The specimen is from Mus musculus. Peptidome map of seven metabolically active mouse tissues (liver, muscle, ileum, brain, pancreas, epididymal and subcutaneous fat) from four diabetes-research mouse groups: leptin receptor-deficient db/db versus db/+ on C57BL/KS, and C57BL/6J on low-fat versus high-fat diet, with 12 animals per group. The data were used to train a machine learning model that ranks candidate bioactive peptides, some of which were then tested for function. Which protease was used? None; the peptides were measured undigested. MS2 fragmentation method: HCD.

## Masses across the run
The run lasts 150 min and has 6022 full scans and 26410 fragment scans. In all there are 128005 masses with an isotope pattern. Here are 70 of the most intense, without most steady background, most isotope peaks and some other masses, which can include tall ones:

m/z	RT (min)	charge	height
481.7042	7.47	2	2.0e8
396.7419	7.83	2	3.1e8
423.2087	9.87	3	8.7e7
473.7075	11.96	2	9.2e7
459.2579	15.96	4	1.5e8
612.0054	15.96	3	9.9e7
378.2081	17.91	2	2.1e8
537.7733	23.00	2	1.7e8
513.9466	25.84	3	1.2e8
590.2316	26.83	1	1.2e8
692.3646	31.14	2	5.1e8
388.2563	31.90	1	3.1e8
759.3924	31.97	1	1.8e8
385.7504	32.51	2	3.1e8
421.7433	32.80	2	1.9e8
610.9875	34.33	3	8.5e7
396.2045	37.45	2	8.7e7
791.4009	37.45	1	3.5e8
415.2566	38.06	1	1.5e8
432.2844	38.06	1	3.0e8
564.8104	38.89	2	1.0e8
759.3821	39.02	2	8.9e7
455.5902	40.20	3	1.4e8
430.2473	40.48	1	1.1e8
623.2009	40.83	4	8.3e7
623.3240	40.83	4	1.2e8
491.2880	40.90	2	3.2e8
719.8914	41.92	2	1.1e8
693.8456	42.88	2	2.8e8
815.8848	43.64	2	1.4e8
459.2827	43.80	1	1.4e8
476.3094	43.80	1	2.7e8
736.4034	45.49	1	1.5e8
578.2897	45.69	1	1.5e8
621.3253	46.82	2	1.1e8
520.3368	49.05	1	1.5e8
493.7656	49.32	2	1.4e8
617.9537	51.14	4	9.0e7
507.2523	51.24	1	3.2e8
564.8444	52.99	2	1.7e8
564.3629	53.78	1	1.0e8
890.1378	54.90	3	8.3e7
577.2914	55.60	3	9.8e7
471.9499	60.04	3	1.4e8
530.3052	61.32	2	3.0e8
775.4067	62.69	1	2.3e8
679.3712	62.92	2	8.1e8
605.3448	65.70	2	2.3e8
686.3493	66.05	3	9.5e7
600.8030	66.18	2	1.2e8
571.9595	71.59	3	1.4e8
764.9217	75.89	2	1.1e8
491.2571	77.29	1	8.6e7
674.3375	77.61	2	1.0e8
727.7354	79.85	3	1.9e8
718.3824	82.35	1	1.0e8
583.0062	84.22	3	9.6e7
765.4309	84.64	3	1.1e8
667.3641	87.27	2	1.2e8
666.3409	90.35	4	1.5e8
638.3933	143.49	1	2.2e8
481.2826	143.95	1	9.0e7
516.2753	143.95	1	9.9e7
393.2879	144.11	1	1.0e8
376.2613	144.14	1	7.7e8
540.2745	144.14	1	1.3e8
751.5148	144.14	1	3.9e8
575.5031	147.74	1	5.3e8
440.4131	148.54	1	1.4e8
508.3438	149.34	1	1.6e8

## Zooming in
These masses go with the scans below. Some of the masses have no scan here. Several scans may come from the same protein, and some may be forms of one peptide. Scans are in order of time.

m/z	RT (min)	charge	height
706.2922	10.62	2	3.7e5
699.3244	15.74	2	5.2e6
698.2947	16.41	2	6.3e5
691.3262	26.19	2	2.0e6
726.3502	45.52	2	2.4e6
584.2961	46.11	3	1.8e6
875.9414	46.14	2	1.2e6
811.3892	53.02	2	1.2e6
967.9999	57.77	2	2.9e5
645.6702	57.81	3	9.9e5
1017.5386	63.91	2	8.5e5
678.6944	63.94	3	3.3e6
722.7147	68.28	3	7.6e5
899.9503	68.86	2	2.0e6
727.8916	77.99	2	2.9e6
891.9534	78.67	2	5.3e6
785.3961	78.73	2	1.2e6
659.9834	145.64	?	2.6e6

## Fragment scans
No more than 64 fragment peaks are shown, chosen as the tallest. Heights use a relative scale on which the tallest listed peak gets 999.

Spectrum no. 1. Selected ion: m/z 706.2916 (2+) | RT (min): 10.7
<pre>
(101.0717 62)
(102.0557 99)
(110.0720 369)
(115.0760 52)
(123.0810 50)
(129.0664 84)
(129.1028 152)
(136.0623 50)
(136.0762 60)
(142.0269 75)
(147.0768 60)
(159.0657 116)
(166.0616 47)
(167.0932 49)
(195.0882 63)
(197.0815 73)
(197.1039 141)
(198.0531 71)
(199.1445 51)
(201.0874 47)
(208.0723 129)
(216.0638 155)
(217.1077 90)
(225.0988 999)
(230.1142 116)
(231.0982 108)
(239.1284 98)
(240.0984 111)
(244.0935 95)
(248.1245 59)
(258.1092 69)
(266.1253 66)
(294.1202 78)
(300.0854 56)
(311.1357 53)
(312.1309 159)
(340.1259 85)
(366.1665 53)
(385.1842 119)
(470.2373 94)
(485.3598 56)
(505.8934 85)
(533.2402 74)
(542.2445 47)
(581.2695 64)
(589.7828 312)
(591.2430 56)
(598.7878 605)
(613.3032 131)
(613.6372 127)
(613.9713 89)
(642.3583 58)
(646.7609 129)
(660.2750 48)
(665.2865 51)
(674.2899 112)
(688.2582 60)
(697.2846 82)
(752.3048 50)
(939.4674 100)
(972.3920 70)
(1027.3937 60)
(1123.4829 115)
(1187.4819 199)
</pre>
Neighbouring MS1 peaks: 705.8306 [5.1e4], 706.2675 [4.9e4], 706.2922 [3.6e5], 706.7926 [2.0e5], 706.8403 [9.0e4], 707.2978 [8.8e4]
Candidate: SHSQGYGYM[Oxidation]HQT (99%)
From: LIM zinc-binding domain-containing Nebulette (Nebl, Q9DC07)
Assigned peaks:
Q immonium 101.0717
y1-H2O+ 102.0557
H immonium 110.0720
Y immonium 136.0762
a2+ 197.1039
b2+ 225.0988
y2-H2O+ 230.1142
y2-NH3+ 231.0982
y2+ 248.1245
HQ internal 266.1253
b3-H2O+ 294.1202
b3+ 312.1309
y3+ 385.1842
b11++ 646.7609
b6+ 660.2750
p-CH4SO++ 674.2899
p-H2O++ 697.2846
y6+ 752.3048
y8+ 972.3920
b9+ 1027.3937
y10-CH4SO+ 1123.4829
y10+ 1187.4819

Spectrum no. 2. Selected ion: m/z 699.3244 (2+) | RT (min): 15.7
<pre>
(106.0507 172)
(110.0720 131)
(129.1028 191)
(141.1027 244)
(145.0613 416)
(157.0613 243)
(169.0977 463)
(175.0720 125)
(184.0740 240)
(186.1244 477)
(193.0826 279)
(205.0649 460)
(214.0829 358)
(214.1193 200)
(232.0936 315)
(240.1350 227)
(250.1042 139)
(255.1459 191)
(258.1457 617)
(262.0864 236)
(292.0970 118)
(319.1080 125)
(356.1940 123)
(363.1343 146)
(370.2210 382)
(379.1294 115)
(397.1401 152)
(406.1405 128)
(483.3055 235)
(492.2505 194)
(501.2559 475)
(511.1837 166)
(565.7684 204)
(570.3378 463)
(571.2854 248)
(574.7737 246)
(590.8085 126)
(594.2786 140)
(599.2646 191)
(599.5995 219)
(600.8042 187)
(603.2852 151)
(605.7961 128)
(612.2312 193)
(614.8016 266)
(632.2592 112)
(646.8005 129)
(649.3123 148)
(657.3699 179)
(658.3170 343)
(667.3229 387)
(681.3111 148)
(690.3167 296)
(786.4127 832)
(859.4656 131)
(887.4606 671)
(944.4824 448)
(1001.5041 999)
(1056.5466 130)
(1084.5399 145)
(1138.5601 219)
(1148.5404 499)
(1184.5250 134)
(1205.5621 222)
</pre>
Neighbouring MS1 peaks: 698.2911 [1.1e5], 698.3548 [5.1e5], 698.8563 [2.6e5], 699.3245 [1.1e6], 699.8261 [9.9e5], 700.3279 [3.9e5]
Candidate: NVRLSSETGGM[Oxidation]GSS (99%)
From: Poly(rC)-binding protein 2 (Pcbp2, Q61990)
Assigned peaks:
y1+ 106.0507
GS internal 145.0613
y2-H2O+ 175.0720
a2+ 186.1244
y2+ 193.0826
GM[Oxidation] internal 205.0649
b2+ 214.1193
y3-H2O+ 232.0936
y3+ 250.1042
GGM[Oxidation] internal 262.0864
M[Oxidation]GS internal 292.0970
GGM[Oxidation]G internal 319.1080
TGGM[Oxidation] internal 363.1343
b3+ 370.2210
y4-H2O+ 379.1294
y4+ 397.1401
b4+ 483.3055
b10-H2O++ 492.2505
b10++ 501.2559
y6+ 511.1837
b11-H2O++ 565.7684
b5+ 570.3378
b11++ 574.7737
b12-H2O++ 594.2786
b12++ 603.2852
y7+ 612.2312
b13++ 646.8005
b6+ 657.3699
p-CH4SO++ 667.3229
p-H2O++ 690.3167
b7+ 786.4127
a8+ 859.4656
b8+ 887.4606
b9+ 944.4824
b10+ 1001.5041
b11-CH4SO+ 1084.5399
b11+ 1148.5404
y12+ 1184.5250
b12+ 1205.5621

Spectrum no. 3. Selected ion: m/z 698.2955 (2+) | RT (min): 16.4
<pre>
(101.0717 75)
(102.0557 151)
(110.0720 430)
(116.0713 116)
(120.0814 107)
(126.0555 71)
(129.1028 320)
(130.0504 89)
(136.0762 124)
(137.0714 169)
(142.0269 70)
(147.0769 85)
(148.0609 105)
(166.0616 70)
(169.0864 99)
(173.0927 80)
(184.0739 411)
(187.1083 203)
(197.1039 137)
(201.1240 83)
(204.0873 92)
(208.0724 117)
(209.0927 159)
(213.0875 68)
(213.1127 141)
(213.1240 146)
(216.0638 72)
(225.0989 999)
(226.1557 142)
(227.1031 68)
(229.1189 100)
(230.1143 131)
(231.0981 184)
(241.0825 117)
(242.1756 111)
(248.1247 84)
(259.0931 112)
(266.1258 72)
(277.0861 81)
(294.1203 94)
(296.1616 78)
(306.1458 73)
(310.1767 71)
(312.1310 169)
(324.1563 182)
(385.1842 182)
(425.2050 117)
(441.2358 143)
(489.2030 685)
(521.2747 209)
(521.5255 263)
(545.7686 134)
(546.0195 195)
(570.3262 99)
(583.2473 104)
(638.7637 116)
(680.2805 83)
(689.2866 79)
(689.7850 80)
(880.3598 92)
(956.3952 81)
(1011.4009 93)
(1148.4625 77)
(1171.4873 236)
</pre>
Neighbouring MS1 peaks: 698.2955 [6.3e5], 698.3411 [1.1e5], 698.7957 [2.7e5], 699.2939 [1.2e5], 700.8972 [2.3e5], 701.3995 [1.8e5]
Relative to scan 1, this peptide measures about 15.99 Da lighter. Recurring here: that scan's b2+, b3+, y2+ and y3+. Moved by the same mass, divided by the ion's charge: scan 1's b9+ to 1011.4009, b11++ to 638.7637, y8+ to 956.3952, y10+ to 1171.4873.
Candidate: SHSQGYGYMHQT (99%)
From: LIM zinc-binding domain-containing Nebulette (Nebl, Q9DC07)
Assigned peaks:
Q immonium 101.0717
y1-H2O+ 102.0557
H immonium 110.0720
Y immonium 136.0762
a2+ 197.1039
b2+ 225.0989
y2-H2O+ 230.1143
y2-NH3+ 231.0981
y2+ 248.1247
b3-H2O+ 294.1203
b3+ 312.1310
y3+ 385.1842
b11++ 638.7637
p-H2O++ 689.2866
p-NH3++ 689.7850
b8+ 880.3598
y8+ 956.3952
b9+ 1011.4009
b10+ 1148.4625
y10+ 1171.4873

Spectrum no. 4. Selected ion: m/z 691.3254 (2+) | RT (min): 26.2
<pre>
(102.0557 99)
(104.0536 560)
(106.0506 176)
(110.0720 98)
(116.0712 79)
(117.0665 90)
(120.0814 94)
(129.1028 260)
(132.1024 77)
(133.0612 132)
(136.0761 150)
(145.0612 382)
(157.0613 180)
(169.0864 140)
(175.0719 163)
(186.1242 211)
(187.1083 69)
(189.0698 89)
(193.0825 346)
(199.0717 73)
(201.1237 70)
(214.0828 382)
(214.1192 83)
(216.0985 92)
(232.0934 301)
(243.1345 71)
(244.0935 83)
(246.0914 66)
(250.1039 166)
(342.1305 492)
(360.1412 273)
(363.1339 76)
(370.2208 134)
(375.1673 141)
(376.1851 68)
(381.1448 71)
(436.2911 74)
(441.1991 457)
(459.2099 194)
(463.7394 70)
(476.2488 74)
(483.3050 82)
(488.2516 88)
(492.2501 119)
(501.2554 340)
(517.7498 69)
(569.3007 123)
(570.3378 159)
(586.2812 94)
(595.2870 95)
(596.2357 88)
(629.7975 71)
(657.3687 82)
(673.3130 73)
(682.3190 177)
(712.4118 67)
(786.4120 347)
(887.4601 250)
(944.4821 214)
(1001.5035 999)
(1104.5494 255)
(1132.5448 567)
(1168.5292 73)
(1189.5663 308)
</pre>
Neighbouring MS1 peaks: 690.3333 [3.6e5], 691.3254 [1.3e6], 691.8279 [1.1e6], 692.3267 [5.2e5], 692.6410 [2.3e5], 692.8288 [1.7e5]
Relative to scan 2, the neutral mass is about 16.00 Da lighter. Recurring here: scan 2's b7+, b8+, b9+, b10+, b10++, y1+, y2+ and y3+. Moved by the same mass, divided by the ion's charge: that scan's b11+ to 1132.5448, b12+ to 1189.5663, b12++ to 595.2870, y4+ to 381.1448, y7+ to 596.2357.
Candidate: NVRLSSETGGMGSS (99%)
From: Poly(rC)-binding protein 2 (Pcbp2, Q61990)
Assigned peaks:
E immonium 102.0557
M immonium 104.0536
y1+ 106.0506
GS-CO internal 117.0665
GS internal 145.0612
y2-H2O+ 175.0719
a2+ 186.1242
GM internal 189.0698
y2+ 193.0825
LS internal 201.1237
b2+ 214.1192
TGG internal 216.0985
y3-H2O+ 232.0934
GGM internal 246.0914
y3+ 250.1039
y4-H2O+ 363.1339
b3+ 370.2208
y4+ 381.1448
b9-H2O++ 463.7394
b4+ 483.3050
b10-H2O++ 492.2501
b10++ 501.2554
b5+ 570.3378
b12-H2O++ 586.2812
b12++ 595.2870
y7+ 596.2357
b13-H2O++ 629.7975
b6+ 657.3687
p-H2O++ 682.3190
b7+ 786.4120
b8+ 887.4601
b9+ 944.4821
b10+ 1001.5035
a11+ 1104.5494
b11+ 1132.5448
y12+ 1168.5292
b12+ 1189.5663

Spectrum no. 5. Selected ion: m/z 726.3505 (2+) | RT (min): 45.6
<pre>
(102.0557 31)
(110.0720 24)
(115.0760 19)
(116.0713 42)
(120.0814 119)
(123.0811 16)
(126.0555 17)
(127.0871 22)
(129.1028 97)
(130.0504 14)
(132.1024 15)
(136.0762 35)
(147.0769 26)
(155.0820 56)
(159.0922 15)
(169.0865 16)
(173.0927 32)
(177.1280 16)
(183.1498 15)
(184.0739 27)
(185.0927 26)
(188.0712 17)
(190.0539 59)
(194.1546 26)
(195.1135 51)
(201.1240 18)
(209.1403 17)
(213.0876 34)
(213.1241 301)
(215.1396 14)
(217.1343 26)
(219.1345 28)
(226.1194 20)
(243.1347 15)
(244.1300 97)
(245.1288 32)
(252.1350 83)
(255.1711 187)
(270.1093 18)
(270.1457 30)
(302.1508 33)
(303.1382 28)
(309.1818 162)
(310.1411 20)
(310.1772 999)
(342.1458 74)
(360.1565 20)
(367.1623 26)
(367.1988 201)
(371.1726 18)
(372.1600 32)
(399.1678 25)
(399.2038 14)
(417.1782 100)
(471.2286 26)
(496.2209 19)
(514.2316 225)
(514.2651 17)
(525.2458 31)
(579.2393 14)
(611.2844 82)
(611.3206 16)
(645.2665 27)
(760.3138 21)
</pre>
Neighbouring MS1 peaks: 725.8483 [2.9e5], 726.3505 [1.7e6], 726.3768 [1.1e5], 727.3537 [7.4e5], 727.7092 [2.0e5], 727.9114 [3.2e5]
Candidate: no peptide assigned

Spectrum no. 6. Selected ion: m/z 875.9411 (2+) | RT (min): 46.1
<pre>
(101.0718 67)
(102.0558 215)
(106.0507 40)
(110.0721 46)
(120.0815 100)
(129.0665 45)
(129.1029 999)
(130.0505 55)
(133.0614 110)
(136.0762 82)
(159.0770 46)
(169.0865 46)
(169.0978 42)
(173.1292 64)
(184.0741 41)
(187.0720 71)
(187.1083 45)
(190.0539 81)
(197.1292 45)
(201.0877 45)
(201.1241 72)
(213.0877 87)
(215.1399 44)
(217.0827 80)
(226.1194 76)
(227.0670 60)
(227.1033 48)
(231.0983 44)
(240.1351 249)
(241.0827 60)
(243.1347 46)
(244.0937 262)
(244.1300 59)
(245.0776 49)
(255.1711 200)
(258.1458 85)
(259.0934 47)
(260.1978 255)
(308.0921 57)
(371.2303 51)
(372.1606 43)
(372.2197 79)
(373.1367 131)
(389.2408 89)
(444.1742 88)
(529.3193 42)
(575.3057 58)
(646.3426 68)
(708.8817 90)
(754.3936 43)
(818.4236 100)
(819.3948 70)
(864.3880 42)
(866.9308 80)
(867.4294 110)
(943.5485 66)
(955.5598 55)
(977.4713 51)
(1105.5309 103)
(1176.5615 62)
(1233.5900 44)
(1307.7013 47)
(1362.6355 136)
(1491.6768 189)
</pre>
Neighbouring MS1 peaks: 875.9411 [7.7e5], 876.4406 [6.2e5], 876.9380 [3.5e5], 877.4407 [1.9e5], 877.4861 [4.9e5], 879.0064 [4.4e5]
Candidate: DQEAYTRIQAGEEKL (99%)
From: Long-chain fatty acid transport protein 4 (Slc27a4, Q91VE0)
Assigned peaks:
Q immonium 101.0718
E immonium 102.0558
Y immonium 136.0762
b2-NH3+ 227.0670
b2+ 244.0937
y2+ 260.1978
y3-H2O+ 371.2303
b3+ 373.1367
y3+ 389.2408
b4+ 444.1742
y5+ 575.3057
y6+ 646.3426
y13++ 754.3936
y14++ 818.4236
b7+ 864.3880
p-H2O++ 866.9308
p-NH3++ 867.4294
b8+ 977.4713
b9+ 1105.5309
b10+ 1176.5615
b11+ 1233.5900
y11+ 1307.7013
b12+ 1362.6355
b13+ 1491.6768

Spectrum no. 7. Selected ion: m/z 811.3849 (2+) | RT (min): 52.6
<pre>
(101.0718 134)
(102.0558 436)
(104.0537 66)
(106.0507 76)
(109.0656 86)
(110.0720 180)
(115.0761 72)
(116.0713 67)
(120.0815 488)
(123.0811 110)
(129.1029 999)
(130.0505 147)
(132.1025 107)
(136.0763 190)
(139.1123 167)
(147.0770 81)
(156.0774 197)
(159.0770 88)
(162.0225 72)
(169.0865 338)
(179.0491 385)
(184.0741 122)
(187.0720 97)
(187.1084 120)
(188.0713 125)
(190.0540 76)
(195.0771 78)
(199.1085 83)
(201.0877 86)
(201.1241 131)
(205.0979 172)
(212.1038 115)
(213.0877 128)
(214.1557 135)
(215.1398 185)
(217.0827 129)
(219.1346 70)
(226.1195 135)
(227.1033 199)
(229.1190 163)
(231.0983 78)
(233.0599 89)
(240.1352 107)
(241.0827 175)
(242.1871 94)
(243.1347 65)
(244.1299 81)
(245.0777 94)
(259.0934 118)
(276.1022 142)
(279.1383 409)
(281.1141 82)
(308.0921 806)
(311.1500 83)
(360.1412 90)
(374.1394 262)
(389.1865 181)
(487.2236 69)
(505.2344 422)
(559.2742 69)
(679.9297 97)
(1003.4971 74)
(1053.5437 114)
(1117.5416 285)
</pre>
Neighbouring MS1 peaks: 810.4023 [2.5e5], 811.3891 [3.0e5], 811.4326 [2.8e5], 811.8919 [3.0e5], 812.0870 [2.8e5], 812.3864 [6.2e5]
Candidate: QMQRQLMSNPEM[Oxidation]L (25%)
From: Ubiquilin-4 (Ubqln4, Q99NB8), if the peptide is right
Assigned peaks:
a1+ 101.0718
E immonium 102.0558
M immonium 104.0537
y1+ 132.1025
y2-CH4SO+ 215.1398
y2+ 279.1383
y4-H2O+ 487.2236
y4+ 505.2344
b9++ 559.2742
b8+ 1003.4971
b9+ 1117.5416

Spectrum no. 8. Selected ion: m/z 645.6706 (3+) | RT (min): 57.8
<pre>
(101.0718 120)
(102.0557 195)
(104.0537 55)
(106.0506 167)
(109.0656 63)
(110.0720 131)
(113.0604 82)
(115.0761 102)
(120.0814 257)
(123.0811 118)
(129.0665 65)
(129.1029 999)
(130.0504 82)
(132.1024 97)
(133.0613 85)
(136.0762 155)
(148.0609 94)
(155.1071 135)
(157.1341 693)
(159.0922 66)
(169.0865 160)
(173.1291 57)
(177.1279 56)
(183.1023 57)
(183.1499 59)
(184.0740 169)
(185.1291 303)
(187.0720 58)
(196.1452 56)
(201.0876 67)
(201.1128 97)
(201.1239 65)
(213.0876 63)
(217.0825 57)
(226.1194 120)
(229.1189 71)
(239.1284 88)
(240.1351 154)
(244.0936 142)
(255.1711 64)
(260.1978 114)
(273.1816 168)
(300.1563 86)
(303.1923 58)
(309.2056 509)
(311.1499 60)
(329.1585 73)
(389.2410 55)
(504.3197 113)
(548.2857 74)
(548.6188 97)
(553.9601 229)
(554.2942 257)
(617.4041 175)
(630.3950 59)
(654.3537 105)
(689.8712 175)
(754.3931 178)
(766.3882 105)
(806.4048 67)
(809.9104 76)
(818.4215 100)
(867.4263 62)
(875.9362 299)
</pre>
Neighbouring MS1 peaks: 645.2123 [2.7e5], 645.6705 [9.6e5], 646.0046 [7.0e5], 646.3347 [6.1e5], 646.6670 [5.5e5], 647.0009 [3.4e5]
Compared with scan 6, the neutral mass is about 184.12 Da heavier. The peaks in common include scan 6's y2+, y3+, y13++ and y14++.
Candidate: ALDQEAYTRIQAGEEKL (99%)
From: Long-chain fatty acid transport protein 4 (Slc27a4, Q91VE0)
Assigned peaks:
Q immonium 101.0718
E immonium 102.0557
y1+ 132.1024
Y immonium 136.0762
a2+ 157.1341
b2+ 185.1291
y2+ 260.1978
b3+ 300.1563
y3+ 389.2410
y11++ 654.3537
y12++ 689.8712
y13++ 754.3931
y14-NH3++ 809.9104
y14++ 818.4215
y15-NH3++ 867.4263
y15++ 875.9362

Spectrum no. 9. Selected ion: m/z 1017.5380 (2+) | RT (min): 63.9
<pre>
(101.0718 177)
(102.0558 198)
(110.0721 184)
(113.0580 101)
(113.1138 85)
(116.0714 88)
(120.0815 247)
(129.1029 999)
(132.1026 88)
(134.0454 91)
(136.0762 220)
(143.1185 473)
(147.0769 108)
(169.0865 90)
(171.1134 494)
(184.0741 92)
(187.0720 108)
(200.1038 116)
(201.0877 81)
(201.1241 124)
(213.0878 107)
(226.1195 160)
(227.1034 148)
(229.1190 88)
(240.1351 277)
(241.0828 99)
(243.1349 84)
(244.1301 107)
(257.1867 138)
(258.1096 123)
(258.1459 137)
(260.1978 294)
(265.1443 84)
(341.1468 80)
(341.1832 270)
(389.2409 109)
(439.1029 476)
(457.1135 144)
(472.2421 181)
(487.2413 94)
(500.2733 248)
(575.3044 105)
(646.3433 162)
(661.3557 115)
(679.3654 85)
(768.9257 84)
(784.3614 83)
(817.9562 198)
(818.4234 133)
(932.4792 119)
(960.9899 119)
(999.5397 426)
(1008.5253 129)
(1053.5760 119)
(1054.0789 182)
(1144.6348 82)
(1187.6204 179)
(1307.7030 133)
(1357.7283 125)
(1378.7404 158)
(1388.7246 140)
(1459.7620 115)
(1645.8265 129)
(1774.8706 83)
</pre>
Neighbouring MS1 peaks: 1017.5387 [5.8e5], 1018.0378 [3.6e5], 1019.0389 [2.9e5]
Compared with scan 8, this peptide measures about 99.07 Da heavier. Recurring here: scan 8's y1+, y2+, y3+ and y14++.
Candidate: VALDQEAYTRIQAGEEKL (99%)
From: Long-chain fatty acid transport protein 4 (Slc27a4, Q91VE0)
Assigned peaks:
Q immonium 101.0718
E immonium 102.0558
y1+ 132.1026
Y immonium 136.0762
a2+ 143.1185
b2+ 171.1134
AGE internal 258.1096
y2+ 260.1978
y3+ 389.2409
y4-H2O+ 500.2733
y5+ 575.3044
y6+ 646.3433
y14++ 818.4234
y16++ 932.4792
p-H2O++ 1008.5253
y10+ 1144.6348
y11+ 1307.7030
y12+ 1378.7404
b12+ 1388.7246
b13+ 1459.7620
b15+ 1645.8265
b16+ 1774.8706

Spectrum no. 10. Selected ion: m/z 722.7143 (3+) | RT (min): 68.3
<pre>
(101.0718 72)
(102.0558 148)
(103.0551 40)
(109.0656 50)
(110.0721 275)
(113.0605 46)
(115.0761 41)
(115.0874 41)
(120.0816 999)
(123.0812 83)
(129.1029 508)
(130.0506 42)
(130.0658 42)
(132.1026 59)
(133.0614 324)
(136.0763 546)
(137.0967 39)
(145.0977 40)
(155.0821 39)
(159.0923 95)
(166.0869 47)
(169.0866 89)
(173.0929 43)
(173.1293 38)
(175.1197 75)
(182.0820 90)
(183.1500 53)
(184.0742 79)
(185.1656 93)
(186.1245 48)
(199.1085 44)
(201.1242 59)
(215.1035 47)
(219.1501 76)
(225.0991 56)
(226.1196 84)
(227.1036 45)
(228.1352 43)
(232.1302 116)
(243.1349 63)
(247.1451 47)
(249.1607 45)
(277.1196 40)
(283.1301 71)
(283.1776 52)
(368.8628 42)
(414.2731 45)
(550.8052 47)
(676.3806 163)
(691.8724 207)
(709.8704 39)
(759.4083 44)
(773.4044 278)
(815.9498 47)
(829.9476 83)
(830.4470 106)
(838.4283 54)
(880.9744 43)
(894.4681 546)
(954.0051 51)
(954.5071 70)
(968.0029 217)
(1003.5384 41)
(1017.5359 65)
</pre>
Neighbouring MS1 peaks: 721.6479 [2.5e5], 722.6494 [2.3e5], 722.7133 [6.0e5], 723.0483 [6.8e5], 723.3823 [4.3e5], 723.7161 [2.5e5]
Candidate: VQRTGRTGMLPANYIEFVN (90%)
From: LIM zinc-binding domain-containing Nebulette (Nebl, Q9DC07)
Assigned peaks:
Q immonium 101.0718
E immonium 102.0558
F immonium 120.0816
y1+ 133.0614
Y immonium 136.0763
y2-NH3+ 215.1035
FV-CO internal 219.1501
b2+ 228.1352
y2+ 232.1302
IE internal 243.1349
FV internal 247.1451
EF internal 277.1196
b10++ 550.8052
b13++ 691.8724
b14++ 773.4044
b15++ 829.9476
b15++ isotope 830.4470
b16++ 894.4681
b17++ 968.0029
b18++ 1017.5359

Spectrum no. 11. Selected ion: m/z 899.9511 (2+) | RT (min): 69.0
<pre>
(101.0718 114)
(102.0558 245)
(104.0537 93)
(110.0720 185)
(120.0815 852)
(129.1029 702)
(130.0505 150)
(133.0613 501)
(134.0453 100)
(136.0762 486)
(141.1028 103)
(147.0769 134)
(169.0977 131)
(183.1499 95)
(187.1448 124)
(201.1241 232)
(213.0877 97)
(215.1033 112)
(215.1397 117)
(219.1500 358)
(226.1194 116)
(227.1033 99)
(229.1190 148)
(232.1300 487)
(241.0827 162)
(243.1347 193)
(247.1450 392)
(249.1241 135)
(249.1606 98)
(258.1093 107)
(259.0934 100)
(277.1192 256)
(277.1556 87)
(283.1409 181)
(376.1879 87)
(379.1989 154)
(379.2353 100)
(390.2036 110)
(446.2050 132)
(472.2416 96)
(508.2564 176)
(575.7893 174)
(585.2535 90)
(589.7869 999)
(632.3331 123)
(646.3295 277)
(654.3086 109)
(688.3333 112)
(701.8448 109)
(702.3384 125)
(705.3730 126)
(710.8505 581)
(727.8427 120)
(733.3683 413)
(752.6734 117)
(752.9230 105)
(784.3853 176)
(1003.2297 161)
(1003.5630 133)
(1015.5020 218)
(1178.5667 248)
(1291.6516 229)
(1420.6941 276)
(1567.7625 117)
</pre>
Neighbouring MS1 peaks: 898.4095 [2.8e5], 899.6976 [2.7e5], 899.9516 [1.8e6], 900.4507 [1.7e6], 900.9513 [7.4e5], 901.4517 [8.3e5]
Against scan 10, this peptide measures about 367.23 Da lighter. The peaks in common include scan 10's y1+ and y2+. Shifted by that mass, divided by the ion's charge: scan 10's b13++ to 508.2564 (b10++ here), b14++ to 589.7869 (b11++ here), b15++ to 646.3295 (b12++ here), b16++ to 710.8505 (b13++ here).
Candidate: TGRTGM[Oxidation]LPANYIEFVN (90%)
From: LIM zinc-binding domain-containing Nebulette (Nebl, Q9DC07)
Assigned peaks:
E immonium 102.0558
M immonium 104.0537
F immonium 120.0815
y1+ 133.0613
Y immonium 136.0762
PA-CO internal 141.1028
PA internal 169.0977
y2-NH3+ 215.1033
IE-CO internal 215.1397
FV-CO internal 219.1500
y2+ 232.1300
IE internal 243.1347
FV internal 247.1450
EF-CO internal 249.1241
YI-CO internal 249.1606
EF internal 277.1192
YI internal 277.1556
PAN internal 283.1409
EFV internal 376.1879
y3+ 379.1989
IEF internal 390.2036
PANY internal 446.2050
b10++ 508.2564
b11++ 589.7869
b12++ 646.3295
PANYIE internal 688.3333
b13-H2O++ 701.8448
b13-NH3++ 702.3384
a7+ 705.3730
b13++ 710.8505
b7+ 733.3683
y6+ 784.3853
b10+ 1015.5020
b11+ 1178.5667
b12+ 1291.6516
b13+ 1420.6941
b14+ 1567.7625

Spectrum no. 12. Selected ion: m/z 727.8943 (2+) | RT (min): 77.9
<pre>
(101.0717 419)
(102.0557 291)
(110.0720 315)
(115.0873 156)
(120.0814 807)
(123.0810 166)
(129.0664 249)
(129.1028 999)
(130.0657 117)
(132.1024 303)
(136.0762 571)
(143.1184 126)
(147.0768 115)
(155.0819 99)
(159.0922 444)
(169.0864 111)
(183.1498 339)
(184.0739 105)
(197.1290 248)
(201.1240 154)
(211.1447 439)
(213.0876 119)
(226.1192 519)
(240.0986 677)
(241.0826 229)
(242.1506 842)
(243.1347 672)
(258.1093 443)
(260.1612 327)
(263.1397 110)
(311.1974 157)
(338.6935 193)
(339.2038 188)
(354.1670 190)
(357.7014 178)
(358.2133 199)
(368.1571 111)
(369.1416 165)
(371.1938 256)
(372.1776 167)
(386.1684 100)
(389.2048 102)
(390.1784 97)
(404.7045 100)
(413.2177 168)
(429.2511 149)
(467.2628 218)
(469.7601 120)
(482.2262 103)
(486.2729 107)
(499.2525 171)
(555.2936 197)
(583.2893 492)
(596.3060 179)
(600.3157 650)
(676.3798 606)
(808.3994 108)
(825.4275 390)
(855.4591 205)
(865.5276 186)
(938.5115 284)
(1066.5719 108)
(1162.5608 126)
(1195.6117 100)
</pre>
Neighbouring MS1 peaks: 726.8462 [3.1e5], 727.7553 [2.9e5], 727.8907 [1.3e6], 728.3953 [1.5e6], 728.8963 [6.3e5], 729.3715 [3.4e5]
Candidate: PLFAGNPQLQEQL (99%)
From: Ubiquilin-4 (Ubqln4, Q99NB8)
Assigned peaks:
Q immonium 101.0717
E immonium 102.0557
F immonium 120.0814
y1+ 132.1024
a2+ 183.1498
b2+ 211.1447
y2-H2O+ 242.1506
y2-NH3+ 243.1347
y2+ 260.1612
PQL internal 339.2038
b3+ 358.2133
QEQ-H2O internal 368.1571
y3-H2O+ 371.1938
y3-NH3+ 372.1776
QEQ internal 386.1684
y3+ 389.2048
FAGN internal 390.1784
b4+ 429.2511
PQLQ internal 467.2628
b5+ 486.2729
y4-H2O+ 499.2525
b6-NH3+ 583.2893
PQLQE internal 596.3060
b6+ 600.3157
b8-NH3+ 808.3994
b8+ 825.4275
y7+ 855.4591
b9+ 938.5115
b10+ 1066.5719
b11+ 1195.6117

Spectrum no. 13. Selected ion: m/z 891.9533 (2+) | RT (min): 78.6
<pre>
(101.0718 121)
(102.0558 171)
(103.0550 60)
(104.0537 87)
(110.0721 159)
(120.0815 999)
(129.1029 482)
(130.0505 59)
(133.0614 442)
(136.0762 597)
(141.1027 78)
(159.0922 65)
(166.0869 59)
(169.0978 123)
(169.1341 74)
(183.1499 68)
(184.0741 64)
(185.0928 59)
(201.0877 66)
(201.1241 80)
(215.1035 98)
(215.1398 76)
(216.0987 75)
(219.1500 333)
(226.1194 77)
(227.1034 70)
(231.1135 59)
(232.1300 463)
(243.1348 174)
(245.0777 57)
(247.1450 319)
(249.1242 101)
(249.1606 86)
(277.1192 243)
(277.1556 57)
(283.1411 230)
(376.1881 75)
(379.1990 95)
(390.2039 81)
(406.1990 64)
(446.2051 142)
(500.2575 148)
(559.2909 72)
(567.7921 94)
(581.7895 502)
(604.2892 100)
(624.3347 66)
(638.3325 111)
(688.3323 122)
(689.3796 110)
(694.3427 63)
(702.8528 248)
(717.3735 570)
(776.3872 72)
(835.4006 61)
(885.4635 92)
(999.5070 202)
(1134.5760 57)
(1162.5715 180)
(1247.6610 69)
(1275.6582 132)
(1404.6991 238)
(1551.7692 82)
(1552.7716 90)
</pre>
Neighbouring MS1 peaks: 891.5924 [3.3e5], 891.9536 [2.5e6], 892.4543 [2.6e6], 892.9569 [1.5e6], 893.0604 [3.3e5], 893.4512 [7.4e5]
Against scan 11, the neutral mass is about 16.00 Da lighter. The peaks in common include that scan's y1+, y2+ and y3+. Moved by the same mass, divided by the ion's charge: that scan's b7+ to 717.3735, b10+ to 999.5070, b10++ to 500.2575, b11+ to 1162.5715, b11++ to 581.7895.
Candidate: TGRTGMLPANYIEFVN (99%)
From: LIM zinc-binding domain-containing Nebulette (Nebl, Q9DC07)
Assigned peaks:
E immonium 102.0558
M immonium 104.0537
F immonium 120.0815
y1+ 133.0614
Y immonium 136.0762
PA-CO internal 141.1027
PA internal 169.0978
y2-NH3+ 215.1035
IE-CO internal 215.1398
FV-CO internal 219.1500
y2+ 232.1300
IE internal 243.1348
FV internal 247.1450
EF-CO internal 249.1242
YI-CO internal 249.1606
EF internal 277.1192
YI internal 277.1556
PAN internal 283.1411
EFV internal 376.1881
y3+ 379.1990
IEF internal 390.2039
YIE internal 406.1990
PANY internal 446.2051
b10++ 500.2575
PANYI internal 559.2909
b11++ 581.7895
b6+ 604.2892
b12++ 638.3325
PANYIE internal 688.3323
a7+ 689.3796
b13-NH3++ 694.3427
b13++ 702.8528
b7+ 717.3735
b14++ 776.3872
b9+ 885.4635
b10+ 999.5070
a11+ 1134.5760
b11+ 1162.5715
a12+ 1247.6610
b12+ 1275.6582
b13+ 1404.6991
b14+ 1551.7692
b14+ isotope 1552.7716

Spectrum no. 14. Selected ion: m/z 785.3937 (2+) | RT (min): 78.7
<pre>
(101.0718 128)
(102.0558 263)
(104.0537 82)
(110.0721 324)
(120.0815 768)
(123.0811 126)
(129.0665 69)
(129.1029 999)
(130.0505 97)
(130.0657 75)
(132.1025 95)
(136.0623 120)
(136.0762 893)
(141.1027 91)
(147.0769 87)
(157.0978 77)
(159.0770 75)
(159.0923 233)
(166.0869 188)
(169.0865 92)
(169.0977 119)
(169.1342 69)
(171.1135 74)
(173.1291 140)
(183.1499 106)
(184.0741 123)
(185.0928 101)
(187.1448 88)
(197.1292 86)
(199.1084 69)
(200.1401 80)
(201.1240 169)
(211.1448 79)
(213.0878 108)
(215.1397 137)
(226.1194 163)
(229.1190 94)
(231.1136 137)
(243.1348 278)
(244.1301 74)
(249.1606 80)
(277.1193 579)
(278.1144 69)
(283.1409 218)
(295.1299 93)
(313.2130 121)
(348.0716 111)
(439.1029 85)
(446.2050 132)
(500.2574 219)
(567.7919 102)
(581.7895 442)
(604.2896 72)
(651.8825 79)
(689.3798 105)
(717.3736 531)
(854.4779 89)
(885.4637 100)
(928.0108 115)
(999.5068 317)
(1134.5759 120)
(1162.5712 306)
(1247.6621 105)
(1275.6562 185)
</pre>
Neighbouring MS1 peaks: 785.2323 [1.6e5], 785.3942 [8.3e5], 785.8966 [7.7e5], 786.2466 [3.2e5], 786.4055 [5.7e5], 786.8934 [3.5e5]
Relative to scan 13, the neutral mass is about 213.12 Da lighter. Recurring here: that scan's b6+, b7+, b9+, b10+, b10++, b11+, b11++ and b12+.
Candidate: TGRTGMLPANYIEF (99%)
From: LIM zinc-binding domain-containing Nebulette (Nebl, Q9DC07)
Assigned peaks:
E immonium 102.0558
M immonium 104.0537
F immonium 120.0815
Y immonium 136.0762
PA-CO internal 141.1027
b2+ 159.0770
y1+ 166.0869
PA internal 169.0977
LP-CO internal 183.1499
LP internal 211.1448
IE-CO internal 215.1397
IE internal 243.1348
y2-H2O+ 277.1193
NY internal 278.1144
PAN internal 283.1409
y2+ 295.1299
PANY internal 446.2050
b10++ 500.2574
b11++ 581.7895
b6+ 604.2896
a7+ 689.3798
b7+ 717.3736
b9+ 885.4637
b10+ 999.5068
a11+ 1134.5759
b11+ 1162.5712
a12+ 1247.6621
b12+ 1275.6562

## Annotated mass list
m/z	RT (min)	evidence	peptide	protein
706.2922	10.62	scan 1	SHSQGYGYM[Oxidation]HQT	Nebl
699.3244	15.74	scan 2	NVRLSSETGGM[Oxidation]GSS	Pcbp2
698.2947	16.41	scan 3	SHSQGYGYMHQT	Nebl
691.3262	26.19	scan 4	NVRLSSETGGMGSS	Pcbp2
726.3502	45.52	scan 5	no label	-
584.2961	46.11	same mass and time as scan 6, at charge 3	DQEAYTRIQAGEEKL	Slc27a4
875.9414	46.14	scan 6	DQEAYTRIQAGEEKL	Slc27a4
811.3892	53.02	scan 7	QMQRQLMSNPEM[Oxidation]L (only a guess)	Ubqln4, if the peptide is right
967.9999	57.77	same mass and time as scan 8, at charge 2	ALDQEAYTRIQAGEEKL	Slc27a4
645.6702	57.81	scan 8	ALDQEAYTRIQAGEEKL	Slc27a4
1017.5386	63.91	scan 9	VALDQEAYTRIQAGEEKL	Slc27a4
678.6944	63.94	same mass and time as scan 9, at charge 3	VALDQEAYTRIQAGEEKL	Slc27a4
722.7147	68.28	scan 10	VQRTGRTGMLPANYIEFVN	Nebl
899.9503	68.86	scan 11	TGRTGM[Oxidation]LPANYIEFVN	Nebl
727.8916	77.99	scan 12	PLFAGNPQLQEQL	Ubqln4
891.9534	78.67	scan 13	TGRTGMLPANYIEFVN	Nebl
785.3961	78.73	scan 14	TGRTGMLPANYIEF	Nebl
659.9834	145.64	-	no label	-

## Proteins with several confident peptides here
- Scans 1, 3, 10, 11, 13 and 14: 4 peptides of LIM zinc-binding domain-containing Nebulette (Nebl, Q9DC07). These scans cover residues 187-198 and 252-270 of its 270 residues.
- Scans 6, 8 and 9: 3 peptides of Long-chain fatty acid transport protein 4 (Slc27a4, Q91VE0). These scans cover residues 626-643 of its 643 residues.